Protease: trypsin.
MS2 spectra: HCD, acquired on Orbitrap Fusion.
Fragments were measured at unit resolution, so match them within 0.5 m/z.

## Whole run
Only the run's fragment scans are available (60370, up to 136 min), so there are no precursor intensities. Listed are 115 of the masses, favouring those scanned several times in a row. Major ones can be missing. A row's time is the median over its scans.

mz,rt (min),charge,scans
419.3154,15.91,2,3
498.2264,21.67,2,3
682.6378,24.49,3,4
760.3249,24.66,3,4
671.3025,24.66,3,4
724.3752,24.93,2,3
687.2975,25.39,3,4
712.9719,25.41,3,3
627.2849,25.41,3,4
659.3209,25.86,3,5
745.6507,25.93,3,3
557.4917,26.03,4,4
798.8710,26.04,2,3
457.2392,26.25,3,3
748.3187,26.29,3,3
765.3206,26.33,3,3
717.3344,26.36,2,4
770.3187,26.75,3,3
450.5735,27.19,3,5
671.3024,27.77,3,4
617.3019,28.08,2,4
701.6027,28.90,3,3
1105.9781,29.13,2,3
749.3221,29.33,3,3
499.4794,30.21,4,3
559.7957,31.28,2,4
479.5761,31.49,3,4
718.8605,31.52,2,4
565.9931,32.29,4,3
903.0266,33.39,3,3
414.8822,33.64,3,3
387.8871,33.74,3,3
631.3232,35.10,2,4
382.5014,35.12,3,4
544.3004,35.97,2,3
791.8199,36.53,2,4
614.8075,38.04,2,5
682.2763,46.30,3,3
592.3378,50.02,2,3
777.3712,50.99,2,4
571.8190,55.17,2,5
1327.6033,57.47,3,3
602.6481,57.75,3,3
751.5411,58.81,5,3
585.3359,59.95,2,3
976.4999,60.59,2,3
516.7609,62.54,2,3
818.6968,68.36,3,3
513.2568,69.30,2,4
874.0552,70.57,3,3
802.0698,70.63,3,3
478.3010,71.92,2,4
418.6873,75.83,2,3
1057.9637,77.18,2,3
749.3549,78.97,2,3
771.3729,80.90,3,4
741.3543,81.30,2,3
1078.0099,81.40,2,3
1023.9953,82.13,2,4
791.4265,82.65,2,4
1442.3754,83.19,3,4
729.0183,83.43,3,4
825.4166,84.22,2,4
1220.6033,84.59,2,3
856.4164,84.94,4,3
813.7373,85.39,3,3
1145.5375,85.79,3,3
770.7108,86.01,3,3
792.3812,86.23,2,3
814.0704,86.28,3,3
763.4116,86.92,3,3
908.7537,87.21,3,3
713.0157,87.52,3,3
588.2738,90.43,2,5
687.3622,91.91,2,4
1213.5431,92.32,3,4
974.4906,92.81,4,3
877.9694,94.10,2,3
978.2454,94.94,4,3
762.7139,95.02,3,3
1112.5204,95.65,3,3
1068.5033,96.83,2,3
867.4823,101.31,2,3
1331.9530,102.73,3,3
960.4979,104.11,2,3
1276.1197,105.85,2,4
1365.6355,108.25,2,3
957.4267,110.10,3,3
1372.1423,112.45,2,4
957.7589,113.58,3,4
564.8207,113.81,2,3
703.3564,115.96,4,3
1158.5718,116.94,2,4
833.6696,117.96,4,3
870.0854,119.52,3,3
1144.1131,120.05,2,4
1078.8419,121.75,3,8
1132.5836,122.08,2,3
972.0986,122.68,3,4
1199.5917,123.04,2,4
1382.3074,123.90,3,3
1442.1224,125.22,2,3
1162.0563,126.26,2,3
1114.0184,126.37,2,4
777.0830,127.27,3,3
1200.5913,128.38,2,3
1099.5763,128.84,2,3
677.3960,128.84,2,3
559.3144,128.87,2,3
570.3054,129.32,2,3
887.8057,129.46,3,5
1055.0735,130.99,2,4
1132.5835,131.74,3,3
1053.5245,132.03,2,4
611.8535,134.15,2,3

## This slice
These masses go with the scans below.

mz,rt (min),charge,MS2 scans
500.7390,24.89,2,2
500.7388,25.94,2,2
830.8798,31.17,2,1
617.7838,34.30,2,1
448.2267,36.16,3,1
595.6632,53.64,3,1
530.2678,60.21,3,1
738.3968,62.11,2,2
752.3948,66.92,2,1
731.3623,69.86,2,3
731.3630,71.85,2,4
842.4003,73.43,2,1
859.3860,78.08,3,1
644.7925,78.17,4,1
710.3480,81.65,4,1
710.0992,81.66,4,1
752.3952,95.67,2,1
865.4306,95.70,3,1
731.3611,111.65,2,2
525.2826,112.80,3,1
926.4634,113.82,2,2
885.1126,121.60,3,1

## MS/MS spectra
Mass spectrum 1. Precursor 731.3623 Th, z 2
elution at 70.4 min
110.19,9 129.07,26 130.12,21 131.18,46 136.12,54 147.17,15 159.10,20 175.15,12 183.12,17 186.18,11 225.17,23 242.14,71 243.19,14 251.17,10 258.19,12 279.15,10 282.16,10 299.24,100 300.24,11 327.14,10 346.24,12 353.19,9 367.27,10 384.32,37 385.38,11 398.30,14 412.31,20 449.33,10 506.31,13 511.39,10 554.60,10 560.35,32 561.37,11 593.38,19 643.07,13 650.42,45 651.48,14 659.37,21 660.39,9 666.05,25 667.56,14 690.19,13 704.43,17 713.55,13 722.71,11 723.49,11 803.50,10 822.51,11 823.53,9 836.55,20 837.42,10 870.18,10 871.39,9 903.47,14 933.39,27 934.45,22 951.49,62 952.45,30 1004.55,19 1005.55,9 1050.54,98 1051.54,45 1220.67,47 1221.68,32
First choice: LQGIVS[+27.9949]WGSGCAQK [about even]
Peak assignments: y1 147.17; immonium W 159.10; b2-NH3 225.17; b2 242.14; y2-NH3 258.19; b3-NH3 282.16; b3 299.24; y3 346.24; a4 384.32; b4 412.31; y4 449.33; y5 506.31; b5 511.39; y6 593.38; y7 650.42; y7 M+1 651.48; p-H2O++ 722.71; y8 836.55; y8 M+1 837.42; y9 951.49; y9 M+1 952.45; y10 1050.54; y10 M+1 1051.54; y12 1220.67; y12 M+1 1221.68

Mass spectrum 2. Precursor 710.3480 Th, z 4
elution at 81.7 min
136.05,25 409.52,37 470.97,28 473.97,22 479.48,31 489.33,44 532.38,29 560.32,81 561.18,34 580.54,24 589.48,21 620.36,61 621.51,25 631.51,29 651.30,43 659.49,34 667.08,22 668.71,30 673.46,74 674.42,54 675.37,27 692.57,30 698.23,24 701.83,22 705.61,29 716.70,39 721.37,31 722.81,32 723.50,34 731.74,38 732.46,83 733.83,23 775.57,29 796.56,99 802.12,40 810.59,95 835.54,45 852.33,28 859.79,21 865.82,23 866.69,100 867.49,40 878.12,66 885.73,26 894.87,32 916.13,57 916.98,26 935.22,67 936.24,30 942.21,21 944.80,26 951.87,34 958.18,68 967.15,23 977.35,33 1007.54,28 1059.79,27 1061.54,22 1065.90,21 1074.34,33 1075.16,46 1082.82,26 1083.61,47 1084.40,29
First choice: KDGQ[+0.9840]MLPGEDEPLHALVTANTMENVK [about even]
Peak assignments: b9++ 479.48; y4 489.33; y5 620.36; y5 M+1 621.51; y6 721.37; y20+++ 722.81; b15++ 810.59; y7 835.54; b18++ 967.15; y9 1007.54; b20++ 1059.79

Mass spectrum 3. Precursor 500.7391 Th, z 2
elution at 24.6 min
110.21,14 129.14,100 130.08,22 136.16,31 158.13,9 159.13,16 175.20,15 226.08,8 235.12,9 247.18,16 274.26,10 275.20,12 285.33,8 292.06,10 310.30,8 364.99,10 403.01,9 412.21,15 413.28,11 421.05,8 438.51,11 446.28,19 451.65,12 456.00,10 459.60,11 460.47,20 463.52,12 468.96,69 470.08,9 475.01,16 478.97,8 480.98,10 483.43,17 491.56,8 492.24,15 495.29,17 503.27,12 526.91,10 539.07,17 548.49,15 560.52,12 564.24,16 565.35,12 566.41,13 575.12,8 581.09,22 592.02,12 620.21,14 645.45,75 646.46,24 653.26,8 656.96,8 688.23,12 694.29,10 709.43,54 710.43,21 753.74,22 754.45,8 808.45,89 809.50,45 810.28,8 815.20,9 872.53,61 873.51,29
First choice: KYGLNM[+15.9949]CR [highly likely]
Peak assignments: immonium Y 136.16; y1-NH3 158.13; y1 175.20; b2-H2O 274.26; b2-NH3 275.20; b2 292.06; y6 709.43; y6 M+1 710.43; b7-H2O 808.45; b7-H2O M+1 809.50; y7 872.53; y7 M+1 873.51

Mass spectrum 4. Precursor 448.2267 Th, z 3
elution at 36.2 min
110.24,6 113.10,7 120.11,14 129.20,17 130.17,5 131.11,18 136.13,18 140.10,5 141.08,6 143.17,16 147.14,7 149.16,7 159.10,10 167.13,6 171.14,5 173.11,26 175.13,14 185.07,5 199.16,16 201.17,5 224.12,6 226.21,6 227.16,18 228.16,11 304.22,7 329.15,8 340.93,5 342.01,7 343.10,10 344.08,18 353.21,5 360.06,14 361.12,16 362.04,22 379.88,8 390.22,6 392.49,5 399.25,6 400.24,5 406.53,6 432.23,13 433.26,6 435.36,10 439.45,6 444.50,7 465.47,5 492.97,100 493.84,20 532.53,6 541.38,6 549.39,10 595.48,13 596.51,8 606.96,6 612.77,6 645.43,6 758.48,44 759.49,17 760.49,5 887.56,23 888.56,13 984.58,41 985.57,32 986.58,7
First choice: ASSLPEYYKER [almost certain]
Peak assignments: a2 131.11; immonium Y 136.13; b2-H2O 141.08; b2 159.10; y1 175.13; y2 304.22; y7+++ 329.15; y5++ 379.88; y3 432.23; y6-H2O++ 435.36; y6++ 444.50; y7++ 492.97; y8++ 549.39; y4 595.48; y5 758.48; y5 M+1 759.49; y6 887.56; y6 M+1 888.56; y7 984.58; y7 M+1 985.57

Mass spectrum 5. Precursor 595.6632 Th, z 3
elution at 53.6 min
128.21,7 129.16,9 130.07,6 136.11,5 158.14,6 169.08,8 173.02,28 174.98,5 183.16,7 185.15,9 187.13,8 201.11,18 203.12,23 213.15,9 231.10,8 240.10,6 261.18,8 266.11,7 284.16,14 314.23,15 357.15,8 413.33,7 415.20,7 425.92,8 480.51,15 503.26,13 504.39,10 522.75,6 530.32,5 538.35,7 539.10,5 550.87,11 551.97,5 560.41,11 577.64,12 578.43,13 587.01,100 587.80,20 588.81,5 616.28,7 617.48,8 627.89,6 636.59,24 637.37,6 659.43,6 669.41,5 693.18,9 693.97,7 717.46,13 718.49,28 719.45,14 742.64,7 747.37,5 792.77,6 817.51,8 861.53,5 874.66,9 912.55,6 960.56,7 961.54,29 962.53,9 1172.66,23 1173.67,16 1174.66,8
First choice: VTTVLVPSQLQ[+0.9840]DKNNK [about even]; alternatively VTTVLVPSQLQDKN[+0.9840]NK [about even]; alternatively VTTVLVPSQLQDKNN[+0.9840]K [less likely]
The fragments leave the site open.
Peak assignments, taking the likeliest candidate: y1-H2O 129.16; a2 173.02; b2-H2O 183.16; b2 201.11; y2 261.18; b3-H2O 284.16; y3-H2O 357.15; y4 503.26; y9++ 538.35; y10++ 587.01; y11++ 636.59; y12++ 693.18; y13++ 742.64; y6 747.37; y14++ 792.77; y10 1172.66; y10 M+1 1173.67

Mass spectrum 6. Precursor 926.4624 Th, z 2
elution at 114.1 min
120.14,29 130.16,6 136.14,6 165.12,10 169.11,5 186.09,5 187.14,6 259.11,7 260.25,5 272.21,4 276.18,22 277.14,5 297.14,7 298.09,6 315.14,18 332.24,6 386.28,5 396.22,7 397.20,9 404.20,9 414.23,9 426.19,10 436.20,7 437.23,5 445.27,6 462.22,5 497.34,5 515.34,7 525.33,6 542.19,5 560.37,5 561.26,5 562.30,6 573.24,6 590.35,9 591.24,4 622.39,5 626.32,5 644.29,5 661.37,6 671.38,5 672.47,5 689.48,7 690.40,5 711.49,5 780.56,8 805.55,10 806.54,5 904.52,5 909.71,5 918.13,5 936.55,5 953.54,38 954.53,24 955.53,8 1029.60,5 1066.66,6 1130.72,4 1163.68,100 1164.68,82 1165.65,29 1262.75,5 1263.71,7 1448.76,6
First choice: FQQGEVPLPSFWGGFR [almost certain]
Peak assignments: b2-NH3 259.11; b2 276.18; b3-H2O 386.28; b3 404.20; y4 436.20; a5 562.30; b5-NH3 573.24; b5 590.35; b5 M+1 591.24; y5 622.39; a6 661.37; b6-H2O 671.38; b6 689.48; y8-NH3 936.55; y8 953.54; y8 M+1 954.53; y10 1163.68; y10 M+1 1164.68; y11 1262.75; y13 1448.76

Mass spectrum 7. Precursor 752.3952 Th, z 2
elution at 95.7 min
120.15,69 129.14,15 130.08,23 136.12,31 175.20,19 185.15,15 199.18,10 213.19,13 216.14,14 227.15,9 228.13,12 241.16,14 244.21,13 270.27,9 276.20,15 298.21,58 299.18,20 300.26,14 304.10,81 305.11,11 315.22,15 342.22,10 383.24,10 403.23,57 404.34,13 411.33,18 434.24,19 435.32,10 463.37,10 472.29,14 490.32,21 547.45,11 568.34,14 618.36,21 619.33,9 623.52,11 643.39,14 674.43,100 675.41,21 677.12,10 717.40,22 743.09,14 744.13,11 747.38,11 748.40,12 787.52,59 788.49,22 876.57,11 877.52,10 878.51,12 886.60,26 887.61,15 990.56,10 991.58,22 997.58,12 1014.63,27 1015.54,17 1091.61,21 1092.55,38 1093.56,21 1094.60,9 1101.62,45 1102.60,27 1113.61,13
First choice: [+27.9949]-GAFVSQVLPNSSAAK [highly likely]
Peak assignments: immonium F 120.15; a2 or y1-H2O 129.14; a3 276.20; b3 304.10; b4 403.23; b4 M+1 404.34; y5 463.37; b5-H2O 472.29; b5 490.32; b6 618.36; b6 M+1 619.33; y7 674.43; y7 M+1 675.41; b7 717.40; y8 787.52; y8 M+1 788.49; y9 886.60; y9 M+1 887.61; y10-NH3 997.58; y10 1014.63; y10 M+1 1015.54; y11 1101.62; y11 M+1 1102.60

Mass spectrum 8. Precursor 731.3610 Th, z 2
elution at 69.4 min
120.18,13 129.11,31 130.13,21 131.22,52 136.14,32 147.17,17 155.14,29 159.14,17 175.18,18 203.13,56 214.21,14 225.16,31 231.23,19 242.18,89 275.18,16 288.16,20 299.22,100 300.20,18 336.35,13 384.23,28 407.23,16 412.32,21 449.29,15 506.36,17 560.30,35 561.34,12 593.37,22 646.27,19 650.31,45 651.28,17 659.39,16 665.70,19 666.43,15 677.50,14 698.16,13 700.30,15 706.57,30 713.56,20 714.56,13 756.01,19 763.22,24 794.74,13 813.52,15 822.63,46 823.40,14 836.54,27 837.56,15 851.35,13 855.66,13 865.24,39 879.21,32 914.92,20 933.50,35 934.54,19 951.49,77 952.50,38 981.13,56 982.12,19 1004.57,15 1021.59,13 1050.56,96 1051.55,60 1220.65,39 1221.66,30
First choice: LQGIVS[+27.9949]WGSGCAQK [about even]
Peak assignments: y1-H2O 129.11; y1 147.17; immonium W 159.14; a2 214.21; b2-NH3 225.16; b2 242.18; y2 275.18; b3 299.22; b4 412.32; y4 449.29; y5 506.36; y6 593.37; y7 650.31; y7 M+1 651.28; y8 836.54; y8 M+1 837.56; y9 951.49; y9 M+1 952.50; y10 1050.56; y10 M+1 1051.55; y12 1220.65; y12 M+1 1221.66

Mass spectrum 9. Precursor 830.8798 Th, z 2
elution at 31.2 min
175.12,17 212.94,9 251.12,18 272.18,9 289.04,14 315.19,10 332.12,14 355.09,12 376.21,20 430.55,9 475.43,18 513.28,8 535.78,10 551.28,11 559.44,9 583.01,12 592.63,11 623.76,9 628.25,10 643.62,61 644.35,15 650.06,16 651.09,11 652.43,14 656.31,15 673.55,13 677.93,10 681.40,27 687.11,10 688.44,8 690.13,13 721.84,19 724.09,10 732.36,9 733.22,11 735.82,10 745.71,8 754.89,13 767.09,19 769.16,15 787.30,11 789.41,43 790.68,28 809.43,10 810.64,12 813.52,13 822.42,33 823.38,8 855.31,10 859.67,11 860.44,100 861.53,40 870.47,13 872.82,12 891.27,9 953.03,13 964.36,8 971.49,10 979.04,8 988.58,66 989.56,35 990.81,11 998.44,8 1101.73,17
First choice: SSNSPSLQAGGAEGAGDR [almost certain]
Peak assignments: b2 or y1 175.12; b3-NH3 or y2-H2O 272.18; b3 289.04; b4 376.21; y5 475.43; y14++ 643.62; b7-NH3 656.31; b7 673.55; y15++ 687.11; y8 732.36; y9 789.41; y10 860.44; y10 M+1 861.53; y11-NH3 971.49; y11 988.58; y11 M+1 989.56; y12 1101.73

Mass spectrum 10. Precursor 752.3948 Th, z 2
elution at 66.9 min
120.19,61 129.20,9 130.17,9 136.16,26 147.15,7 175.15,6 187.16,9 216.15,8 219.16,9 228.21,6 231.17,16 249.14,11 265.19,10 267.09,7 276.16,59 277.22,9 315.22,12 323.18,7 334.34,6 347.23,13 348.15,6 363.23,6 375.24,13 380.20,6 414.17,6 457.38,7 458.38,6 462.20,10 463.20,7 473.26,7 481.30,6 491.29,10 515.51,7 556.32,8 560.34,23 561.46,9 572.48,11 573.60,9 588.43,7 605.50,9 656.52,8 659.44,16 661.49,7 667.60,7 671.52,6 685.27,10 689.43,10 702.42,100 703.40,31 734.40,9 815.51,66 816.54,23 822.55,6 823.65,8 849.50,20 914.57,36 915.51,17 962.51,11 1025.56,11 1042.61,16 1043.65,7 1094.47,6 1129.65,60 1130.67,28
First choice: GAFVSQVLPNS[+27.9949]SAAK [about even]; alternatively GAFVSQVLPNSS[+27.9949]AAK [about even]
The fragments leave the site open.
Peak assignments, taking the likeliest candidate: immonium F 120.19; b2 or y1-H2O 129.20; y1 147.15; b3 276.16; a4 347.23; b4 375.24; b5 462.20; y5-H2O 473.26; y5 491.29; y11-H2O++ 556.32; b6-H2O 572.48; y6-NH3 588.43; a7 661.49; b7-H2O 671.52; y7-NH3 685.27; b7 689.43; y7 702.42; y7 M+1 703.40; y8 815.51; y8 M+1 816.54; y9 914.57; y9 M+1 915.51; y10-NH3 1025.56; y10 1042.61; y10 M+1 1043.65; y11 1129.65; y11 M+1 1130.67

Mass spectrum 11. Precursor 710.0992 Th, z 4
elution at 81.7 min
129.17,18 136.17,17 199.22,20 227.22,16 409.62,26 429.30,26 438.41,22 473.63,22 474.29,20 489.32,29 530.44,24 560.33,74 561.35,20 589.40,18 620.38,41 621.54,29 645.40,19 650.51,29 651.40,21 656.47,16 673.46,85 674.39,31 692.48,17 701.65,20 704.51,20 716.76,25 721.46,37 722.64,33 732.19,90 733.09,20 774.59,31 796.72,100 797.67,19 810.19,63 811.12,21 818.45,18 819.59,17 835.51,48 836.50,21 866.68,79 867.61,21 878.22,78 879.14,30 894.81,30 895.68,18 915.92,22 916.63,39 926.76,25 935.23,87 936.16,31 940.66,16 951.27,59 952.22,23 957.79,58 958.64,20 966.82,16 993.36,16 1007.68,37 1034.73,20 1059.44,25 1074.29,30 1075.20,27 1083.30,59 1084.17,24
First choice: KDGQMLPGEDEPLHALVTANTMENVK [almost certain]
Peak assignments: y1-H2O 129.17; b2-NH3 227.22; b4 429.30; y4 489.32; b5 560.33; b5 M+1 561.35; y5 620.38; b6 673.46; b6 M+1 674.39; y6 721.46; b14++ 774.59; b15++ 810.19; y7-NH3 818.45; y7 835.51; y7 M+1 836.50; b16++ 866.68; b17++ 915.92; b18-H2O++ 957.79; b18++ 966.82; y9 1007.68; y19++ 1034.73; b20++ 1059.44; y20-H2O++ 1074.29; y20++ 1083.30

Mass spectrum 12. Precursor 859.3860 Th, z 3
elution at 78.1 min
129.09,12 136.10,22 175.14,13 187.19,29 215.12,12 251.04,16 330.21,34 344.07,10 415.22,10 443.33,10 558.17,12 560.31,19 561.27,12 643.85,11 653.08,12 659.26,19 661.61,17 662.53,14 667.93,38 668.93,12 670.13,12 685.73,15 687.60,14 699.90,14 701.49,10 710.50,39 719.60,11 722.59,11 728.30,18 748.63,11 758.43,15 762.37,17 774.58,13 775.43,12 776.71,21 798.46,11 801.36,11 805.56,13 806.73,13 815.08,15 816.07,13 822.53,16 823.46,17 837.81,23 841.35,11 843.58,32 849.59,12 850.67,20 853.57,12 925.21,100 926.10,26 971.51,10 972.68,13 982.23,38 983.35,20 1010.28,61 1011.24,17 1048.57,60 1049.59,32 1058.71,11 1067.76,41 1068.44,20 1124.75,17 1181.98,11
First choice: DVDLDGIYYCPHHPQGSVEEFR [highly likely]
Peak assignments: immonium Y 136.10; y1 175.14; a2 187.19; b2 215.12; b3 330.21; b4 443.33; b5 558.17; y12++ 710.50; b7 728.30; y7 823.46; y14++ 843.58; p-H2O+++ 853.57; y15++ 925.21; y17++ 1010.28; y9 1048.57; y9 M+1 1049.59; y18++ 1067.76; y20++ 1181.98

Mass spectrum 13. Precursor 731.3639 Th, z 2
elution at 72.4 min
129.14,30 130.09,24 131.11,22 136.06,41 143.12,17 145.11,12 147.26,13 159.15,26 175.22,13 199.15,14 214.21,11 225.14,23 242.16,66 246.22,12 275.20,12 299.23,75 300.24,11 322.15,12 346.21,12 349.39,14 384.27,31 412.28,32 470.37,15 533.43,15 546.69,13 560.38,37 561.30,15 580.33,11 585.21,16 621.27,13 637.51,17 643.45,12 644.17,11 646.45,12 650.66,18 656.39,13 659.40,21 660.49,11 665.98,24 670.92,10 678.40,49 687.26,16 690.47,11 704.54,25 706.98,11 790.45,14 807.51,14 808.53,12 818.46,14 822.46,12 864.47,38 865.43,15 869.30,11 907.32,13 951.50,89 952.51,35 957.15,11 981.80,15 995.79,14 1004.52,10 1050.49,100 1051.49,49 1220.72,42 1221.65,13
First choice: LQGIVSWGS[+27.9949]GCAQK [less likely]
Peak assignments: y1-H2O 129.14; y1 147.26; immonium W 159.15; a2 214.21; b2-NH3 225.14; b2 242.16; y2 275.20; b3 299.23; y3 346.21; b4 412.28; b6-H2O 580.33; y6 621.27; y7 678.40; y8 864.47; y8 M+1 865.43; y9 951.50; y9 M+1 952.51; y10 1050.49; y10 M+1 1051.49; y12 1220.72; y12 M+1 1221.65

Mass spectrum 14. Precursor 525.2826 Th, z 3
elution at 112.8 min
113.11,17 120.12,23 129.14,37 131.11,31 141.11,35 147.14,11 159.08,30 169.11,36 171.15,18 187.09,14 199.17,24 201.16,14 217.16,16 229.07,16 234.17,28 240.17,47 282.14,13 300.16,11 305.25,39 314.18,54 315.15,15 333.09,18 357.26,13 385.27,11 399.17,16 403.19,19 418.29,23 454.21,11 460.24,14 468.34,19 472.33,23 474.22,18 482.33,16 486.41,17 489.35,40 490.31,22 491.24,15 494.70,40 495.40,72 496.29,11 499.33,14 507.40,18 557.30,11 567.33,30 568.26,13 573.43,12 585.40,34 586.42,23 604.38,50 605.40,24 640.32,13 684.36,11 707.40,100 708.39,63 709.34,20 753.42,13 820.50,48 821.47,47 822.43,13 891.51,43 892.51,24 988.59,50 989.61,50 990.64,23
First choice: GTVVDIPALCDALASK at M+1 [highly likely]
Peak assignments: y1-H2O 129.14; a2 131.11; b2-H2O 141.11; y1 147.14; b2 159.08; y2-NH3 217.16; y2 234.17; b3-H2O 240.17; y3 305.25; b4 357.26; y4 418.29; b5 472.33; y5 489.35; y10++ 494.70; b6-H2O 567.33; b6-H2O M+1 568.26; b6 585.40; y6 604.38; y6 M+1 605.40; y7 707.40; b8 753.42; y8 820.50; y9 891.51; y9 M+1 892.51; y10 988.59

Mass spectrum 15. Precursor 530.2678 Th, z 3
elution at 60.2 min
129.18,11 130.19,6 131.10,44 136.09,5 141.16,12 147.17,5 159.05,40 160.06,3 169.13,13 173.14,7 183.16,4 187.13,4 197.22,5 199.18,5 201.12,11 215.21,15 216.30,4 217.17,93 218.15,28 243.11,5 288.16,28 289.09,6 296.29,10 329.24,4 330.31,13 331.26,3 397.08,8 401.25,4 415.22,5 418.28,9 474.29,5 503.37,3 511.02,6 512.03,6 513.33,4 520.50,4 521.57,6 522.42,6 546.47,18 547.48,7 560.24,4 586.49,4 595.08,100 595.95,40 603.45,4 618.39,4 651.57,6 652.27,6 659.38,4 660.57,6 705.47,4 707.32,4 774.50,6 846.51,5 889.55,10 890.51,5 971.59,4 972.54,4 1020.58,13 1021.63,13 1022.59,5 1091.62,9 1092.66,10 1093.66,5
First choice: SAELPAMDDLKAEAK [almost certain]
Peak assignments: y1-H2O 129.18; a2 131.10; b2-H2O 141.16; y1 147.17; b2 159.05; y2-NH3 or b4++ 201.12; b3 288.16; y3-H2O 329.24; y6++ or y3-NH3 330.31; y4 418.28; y9++ 511.02; b10-H2O++ 513.33; b10++ 522.42; y5 or y10++ 546.47; y11++ 595.08; y12++ 651.57; y6 659.38; y7 774.50; y8 889.55; y8 M+1 890.51; y9 1020.58; y10 1091.62

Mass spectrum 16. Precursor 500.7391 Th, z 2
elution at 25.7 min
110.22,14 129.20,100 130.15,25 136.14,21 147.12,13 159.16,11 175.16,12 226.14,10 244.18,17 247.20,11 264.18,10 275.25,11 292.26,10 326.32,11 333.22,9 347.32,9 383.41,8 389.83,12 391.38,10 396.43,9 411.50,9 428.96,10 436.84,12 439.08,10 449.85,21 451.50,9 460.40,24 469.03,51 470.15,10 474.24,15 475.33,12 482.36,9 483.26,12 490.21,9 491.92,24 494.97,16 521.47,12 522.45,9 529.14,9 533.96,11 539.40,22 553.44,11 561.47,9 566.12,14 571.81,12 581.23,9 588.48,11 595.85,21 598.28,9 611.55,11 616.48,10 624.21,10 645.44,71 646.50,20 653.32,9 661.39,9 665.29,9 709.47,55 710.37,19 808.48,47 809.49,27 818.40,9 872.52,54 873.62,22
Same precursor as scan 3. Shared peaks include scan 3's b2, y1, y6 and y7.
First choice: KYGLNM[+15.9949]CR [highly likely]
Peak assignments: immonium Y 136.14; y1 175.16; a2 264.18; b2-NH3 275.25; b2 292.26; y7++ 436.84; p-H2O++ 491.92; y4 539.40; y6 709.47; y6 M+1 710.37; b7-H2O 808.48; y7 872.52; y7 M+1 873.62

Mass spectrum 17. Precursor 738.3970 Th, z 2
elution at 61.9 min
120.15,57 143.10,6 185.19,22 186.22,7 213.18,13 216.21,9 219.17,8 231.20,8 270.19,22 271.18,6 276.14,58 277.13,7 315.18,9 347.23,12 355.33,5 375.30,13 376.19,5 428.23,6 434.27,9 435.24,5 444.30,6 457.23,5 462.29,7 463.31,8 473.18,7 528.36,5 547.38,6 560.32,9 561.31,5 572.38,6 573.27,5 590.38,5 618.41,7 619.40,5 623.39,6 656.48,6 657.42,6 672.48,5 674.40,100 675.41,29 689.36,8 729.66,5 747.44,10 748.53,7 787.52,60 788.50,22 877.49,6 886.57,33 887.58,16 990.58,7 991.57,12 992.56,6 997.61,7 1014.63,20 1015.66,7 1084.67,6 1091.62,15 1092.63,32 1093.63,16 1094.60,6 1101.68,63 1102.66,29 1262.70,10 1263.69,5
Against scan 7, this peptide measures about 28.00 Da lighter. The peaks in common include that scan's y5, y7, y8, y9, y10 and y11. Shifted by that mass: scan 7's b3 to 276.14, b4 to 375.30, b5 to 462.29, b6 to 590.38, b7 to 689.36.
First choice: GAFVSQVLPNSSAAK [almost certain]
Peak assignments: immonium F 120.15; b3 276.14; a4 347.23; b4 375.30; a5 434.27; b5-H2O 444.30; b5 462.29; y5 463.31; y6-NH3 560.32; b6-H2O 572.38; b6 590.38; y7-H2O 656.48; b7-NH3 672.48; y7 674.40; y7 M+1 675.41; b7 689.36; y8 787.52; y8 M+1 788.50; y9 886.57; y9 M+1 887.58; y10-NH3 997.61; y10 1014.63; y10 M+1 1015.66; y11-NH3 1084.67; y11 1101.68; y11 M+1 1102.66

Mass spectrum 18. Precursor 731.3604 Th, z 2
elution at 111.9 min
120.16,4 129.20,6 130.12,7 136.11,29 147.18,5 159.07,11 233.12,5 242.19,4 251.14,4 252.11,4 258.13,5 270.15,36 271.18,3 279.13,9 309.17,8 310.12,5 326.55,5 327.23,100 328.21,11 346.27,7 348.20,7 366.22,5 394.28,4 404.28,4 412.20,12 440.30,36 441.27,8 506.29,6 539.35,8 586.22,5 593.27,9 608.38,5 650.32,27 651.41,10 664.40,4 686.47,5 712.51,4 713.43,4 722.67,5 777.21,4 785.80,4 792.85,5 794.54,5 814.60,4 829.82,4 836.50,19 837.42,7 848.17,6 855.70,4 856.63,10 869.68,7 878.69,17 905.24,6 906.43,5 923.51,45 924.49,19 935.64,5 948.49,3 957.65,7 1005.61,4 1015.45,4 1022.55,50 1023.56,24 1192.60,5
First choice: [+27.9949]-LQGIVSWGSGCAQK [about even]
Peak assignments: y1-H2O 129.20; y1-NH3 130.12; y1 147.18; immonium W 159.07; a2 242.19; y2-NH3 258.13; b2 270.15; b3-H2O 309.17; b3 327.23; y3 346.27; a4 412.20; b4 440.30; b4 M+1 441.27; y5 506.29; b5 539.35; y6 593.27; b6-H2O 608.38; y7 650.32; y7 M+1 651.41; b7-H2O 794.54; y8 836.50; y8 M+1 837.42; y9 923.51; y9 M+1 924.49; y10 1022.55; y10 M+1 1023.56; y12 1192.60

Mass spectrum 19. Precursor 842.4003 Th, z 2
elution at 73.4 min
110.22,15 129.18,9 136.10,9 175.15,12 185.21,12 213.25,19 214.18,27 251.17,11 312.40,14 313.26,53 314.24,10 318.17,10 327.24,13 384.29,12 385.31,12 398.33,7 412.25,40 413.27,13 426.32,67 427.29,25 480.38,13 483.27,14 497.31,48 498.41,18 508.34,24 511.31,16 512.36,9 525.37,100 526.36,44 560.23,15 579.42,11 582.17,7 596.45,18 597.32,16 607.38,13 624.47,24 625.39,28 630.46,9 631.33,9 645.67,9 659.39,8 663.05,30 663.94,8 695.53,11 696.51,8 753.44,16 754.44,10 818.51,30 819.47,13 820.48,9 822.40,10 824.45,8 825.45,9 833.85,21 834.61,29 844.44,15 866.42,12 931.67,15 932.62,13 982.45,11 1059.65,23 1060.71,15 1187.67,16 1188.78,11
First choice: [+27.9949]-EMAHQQIGMEVLNR [more likely than not]
Peak assignments: immonium H 110.22; y1 175.15; y3-H2O 384.29; y3-NH3 385.31; b4 497.31; b4 M+1 498.41; b5-H2O 607.38; b5 625.39; y5 630.46; y11++ 663.05; b6 753.44; b6 M+1 754.44; y7 818.51; y7 M+1 819.47; b7 866.42; y8 931.67; y9 1059.65; y9 M+1 1060.71; y10 1187.67; y10 M+1 1188.78

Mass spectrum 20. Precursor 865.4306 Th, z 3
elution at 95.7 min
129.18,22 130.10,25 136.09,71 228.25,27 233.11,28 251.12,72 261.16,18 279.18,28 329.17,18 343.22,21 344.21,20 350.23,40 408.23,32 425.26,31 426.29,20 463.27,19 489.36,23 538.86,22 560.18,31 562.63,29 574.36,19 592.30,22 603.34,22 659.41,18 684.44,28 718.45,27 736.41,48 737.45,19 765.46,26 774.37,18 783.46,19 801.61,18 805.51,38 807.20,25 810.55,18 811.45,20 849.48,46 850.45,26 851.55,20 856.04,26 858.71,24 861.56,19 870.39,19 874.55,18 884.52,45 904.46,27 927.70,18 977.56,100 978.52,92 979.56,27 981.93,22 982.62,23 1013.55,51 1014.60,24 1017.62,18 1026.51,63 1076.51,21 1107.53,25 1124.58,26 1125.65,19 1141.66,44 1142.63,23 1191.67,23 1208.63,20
First choice: [+27.9949]-LHALESGIQVDYVQETVEEHAAK [more likely than not]
Peak assignments: y1-H2O 129.18; y1-NH3 130.10; immonium Y 136.09; a2 251.12; b2-H2O 261.16; b2 279.18; b3 350.23; b8++ 425.26; y4 426.29; b4 463.27; b9++ 489.36; b10++ 538.86; b5-H2O 574.36; b5 592.30; y6 684.44; b7-H2O or b13-H2O++ 718.45; b7 736.41; b7 M+1 737.45; y7-H2O 765.46; y7 783.46; b8 849.48; b8 M+1 850.45; b15++ 856.04; y8 884.52; b9 977.56; y9 1013.55; y9 M+1 1014.60; y10-NH3 1124.58; y10-NH3 M+1 1125.65; y10 1141.66; y10 M+1 1142.63; b11 1191.67

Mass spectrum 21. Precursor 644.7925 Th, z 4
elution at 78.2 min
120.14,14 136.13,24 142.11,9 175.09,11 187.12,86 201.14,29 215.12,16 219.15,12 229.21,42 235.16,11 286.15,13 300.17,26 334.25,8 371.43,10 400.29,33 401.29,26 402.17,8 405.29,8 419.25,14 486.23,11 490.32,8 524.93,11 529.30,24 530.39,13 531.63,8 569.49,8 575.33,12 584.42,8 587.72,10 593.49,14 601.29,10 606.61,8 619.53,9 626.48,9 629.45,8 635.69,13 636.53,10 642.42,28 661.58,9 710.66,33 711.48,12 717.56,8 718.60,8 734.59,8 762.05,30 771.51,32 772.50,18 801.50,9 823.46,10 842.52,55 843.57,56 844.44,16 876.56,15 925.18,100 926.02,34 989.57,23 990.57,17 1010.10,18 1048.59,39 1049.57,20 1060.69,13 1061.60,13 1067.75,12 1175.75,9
Same neutral mass as scan 12, at another charge and at about the same time. Recurring here: that scan's y1, y7, y9, y12++, y14++, y15++, y17++ and y18++.
First choice: DVDLDGIYYCPHHPQGSVEEFR [highly likely]
Peak assignments: immonium F 120.14; immonium Y 136.13; y1 175.09; a2 187.12; b2 215.12; y9++ 524.93; y10++ 593.49; y12++ 710.66; y13++ 762.05; b21+++ 801.50; y7 823.46; y14++ 843.57; y15++ 925.18; y17++ 1010.10; y9 1048.59; y9 M+1 1049.57; y18++ 1067.75

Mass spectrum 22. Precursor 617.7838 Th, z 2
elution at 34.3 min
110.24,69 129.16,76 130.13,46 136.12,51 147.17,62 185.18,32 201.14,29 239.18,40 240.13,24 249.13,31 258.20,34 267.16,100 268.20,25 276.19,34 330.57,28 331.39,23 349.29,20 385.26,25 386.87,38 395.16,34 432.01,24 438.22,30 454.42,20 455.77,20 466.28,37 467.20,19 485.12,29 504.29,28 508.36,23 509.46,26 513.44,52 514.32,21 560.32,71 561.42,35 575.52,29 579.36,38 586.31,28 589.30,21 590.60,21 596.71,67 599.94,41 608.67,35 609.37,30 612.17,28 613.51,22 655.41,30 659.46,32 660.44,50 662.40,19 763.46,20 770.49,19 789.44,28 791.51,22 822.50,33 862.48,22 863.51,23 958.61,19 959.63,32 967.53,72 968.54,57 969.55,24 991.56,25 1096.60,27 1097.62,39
First choice: HEAQLFCEEK at M+1 [highly likely]
Peak assignments: y1-H2O 129.16; y1 147.17; a2 239.18; b2-H2O 249.13; b2 267.16; y2 276.19; a4 438.22; b4 466.28; y4 508.36; b5 579.36; p-H2O++ 608.67; y5 655.41; b8 958.61; y8 967.53; y9 1096.60

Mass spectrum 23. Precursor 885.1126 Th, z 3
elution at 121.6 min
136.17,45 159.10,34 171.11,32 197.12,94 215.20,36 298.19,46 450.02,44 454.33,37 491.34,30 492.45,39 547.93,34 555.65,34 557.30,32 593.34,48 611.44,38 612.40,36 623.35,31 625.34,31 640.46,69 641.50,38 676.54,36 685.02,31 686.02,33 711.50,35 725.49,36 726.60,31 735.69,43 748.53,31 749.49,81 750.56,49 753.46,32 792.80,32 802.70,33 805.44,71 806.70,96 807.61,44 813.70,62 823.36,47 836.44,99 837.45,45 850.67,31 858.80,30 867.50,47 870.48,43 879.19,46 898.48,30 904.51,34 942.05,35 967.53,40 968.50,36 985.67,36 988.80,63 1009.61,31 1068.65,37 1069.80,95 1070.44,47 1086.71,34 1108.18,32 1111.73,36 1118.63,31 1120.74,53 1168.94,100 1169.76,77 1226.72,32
First choice: unassigned

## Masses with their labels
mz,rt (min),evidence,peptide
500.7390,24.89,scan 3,KYGLNM[+15.9949]CR
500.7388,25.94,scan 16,KYGLNM[+15.9949]CR
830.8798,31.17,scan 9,SSNSPSLQAGGAEGAGDR
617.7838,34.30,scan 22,HEAQLFCEEK at M+1
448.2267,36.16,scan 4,ASSLPEYYKER
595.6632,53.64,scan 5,VTTVLVPSQLQ[+0.9840]DKNNK (site uncertain)
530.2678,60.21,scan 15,SAELPAMDDLKAEAK
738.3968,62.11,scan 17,GAFVSQVLPNSSAAK
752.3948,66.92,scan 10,GAFVSQVLPNS[+27.9949]SAAK (site uncertain)
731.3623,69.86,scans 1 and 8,LQGIVS[+27.9949]WGSGCAQK (only a guess)
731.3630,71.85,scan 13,LQGIVSWGS[+27.9949]GCAQK (only a guess)
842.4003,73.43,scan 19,[+27.9949]-EMAHQQIGMEVLNR (uncertain)
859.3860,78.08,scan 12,DVDLDGIYYCPHHPQGSVEEFR
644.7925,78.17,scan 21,DVDLDGIYYCPHHPQGSVEEFR
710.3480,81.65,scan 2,KDGQ[+0.9840]MLPGEDEPLHALVTANTMENVK (only a guess)
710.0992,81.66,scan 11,KDGQMLPGEDEPLHALVTANTMENVK
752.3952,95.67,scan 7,[+27.9949]-GAFVSQVLPNSSAAK
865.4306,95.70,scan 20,[+27.9949]-LHALESGIQVDYVQETVEEHAAK (uncertain)
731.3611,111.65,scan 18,[+27.9949]-LQGIVSWGSGCAQK (only a guess)
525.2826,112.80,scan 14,GTVVDIPALCDALASK at M+1
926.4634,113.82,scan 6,FQQGEVPLPSFWGGFR
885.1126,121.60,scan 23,unknown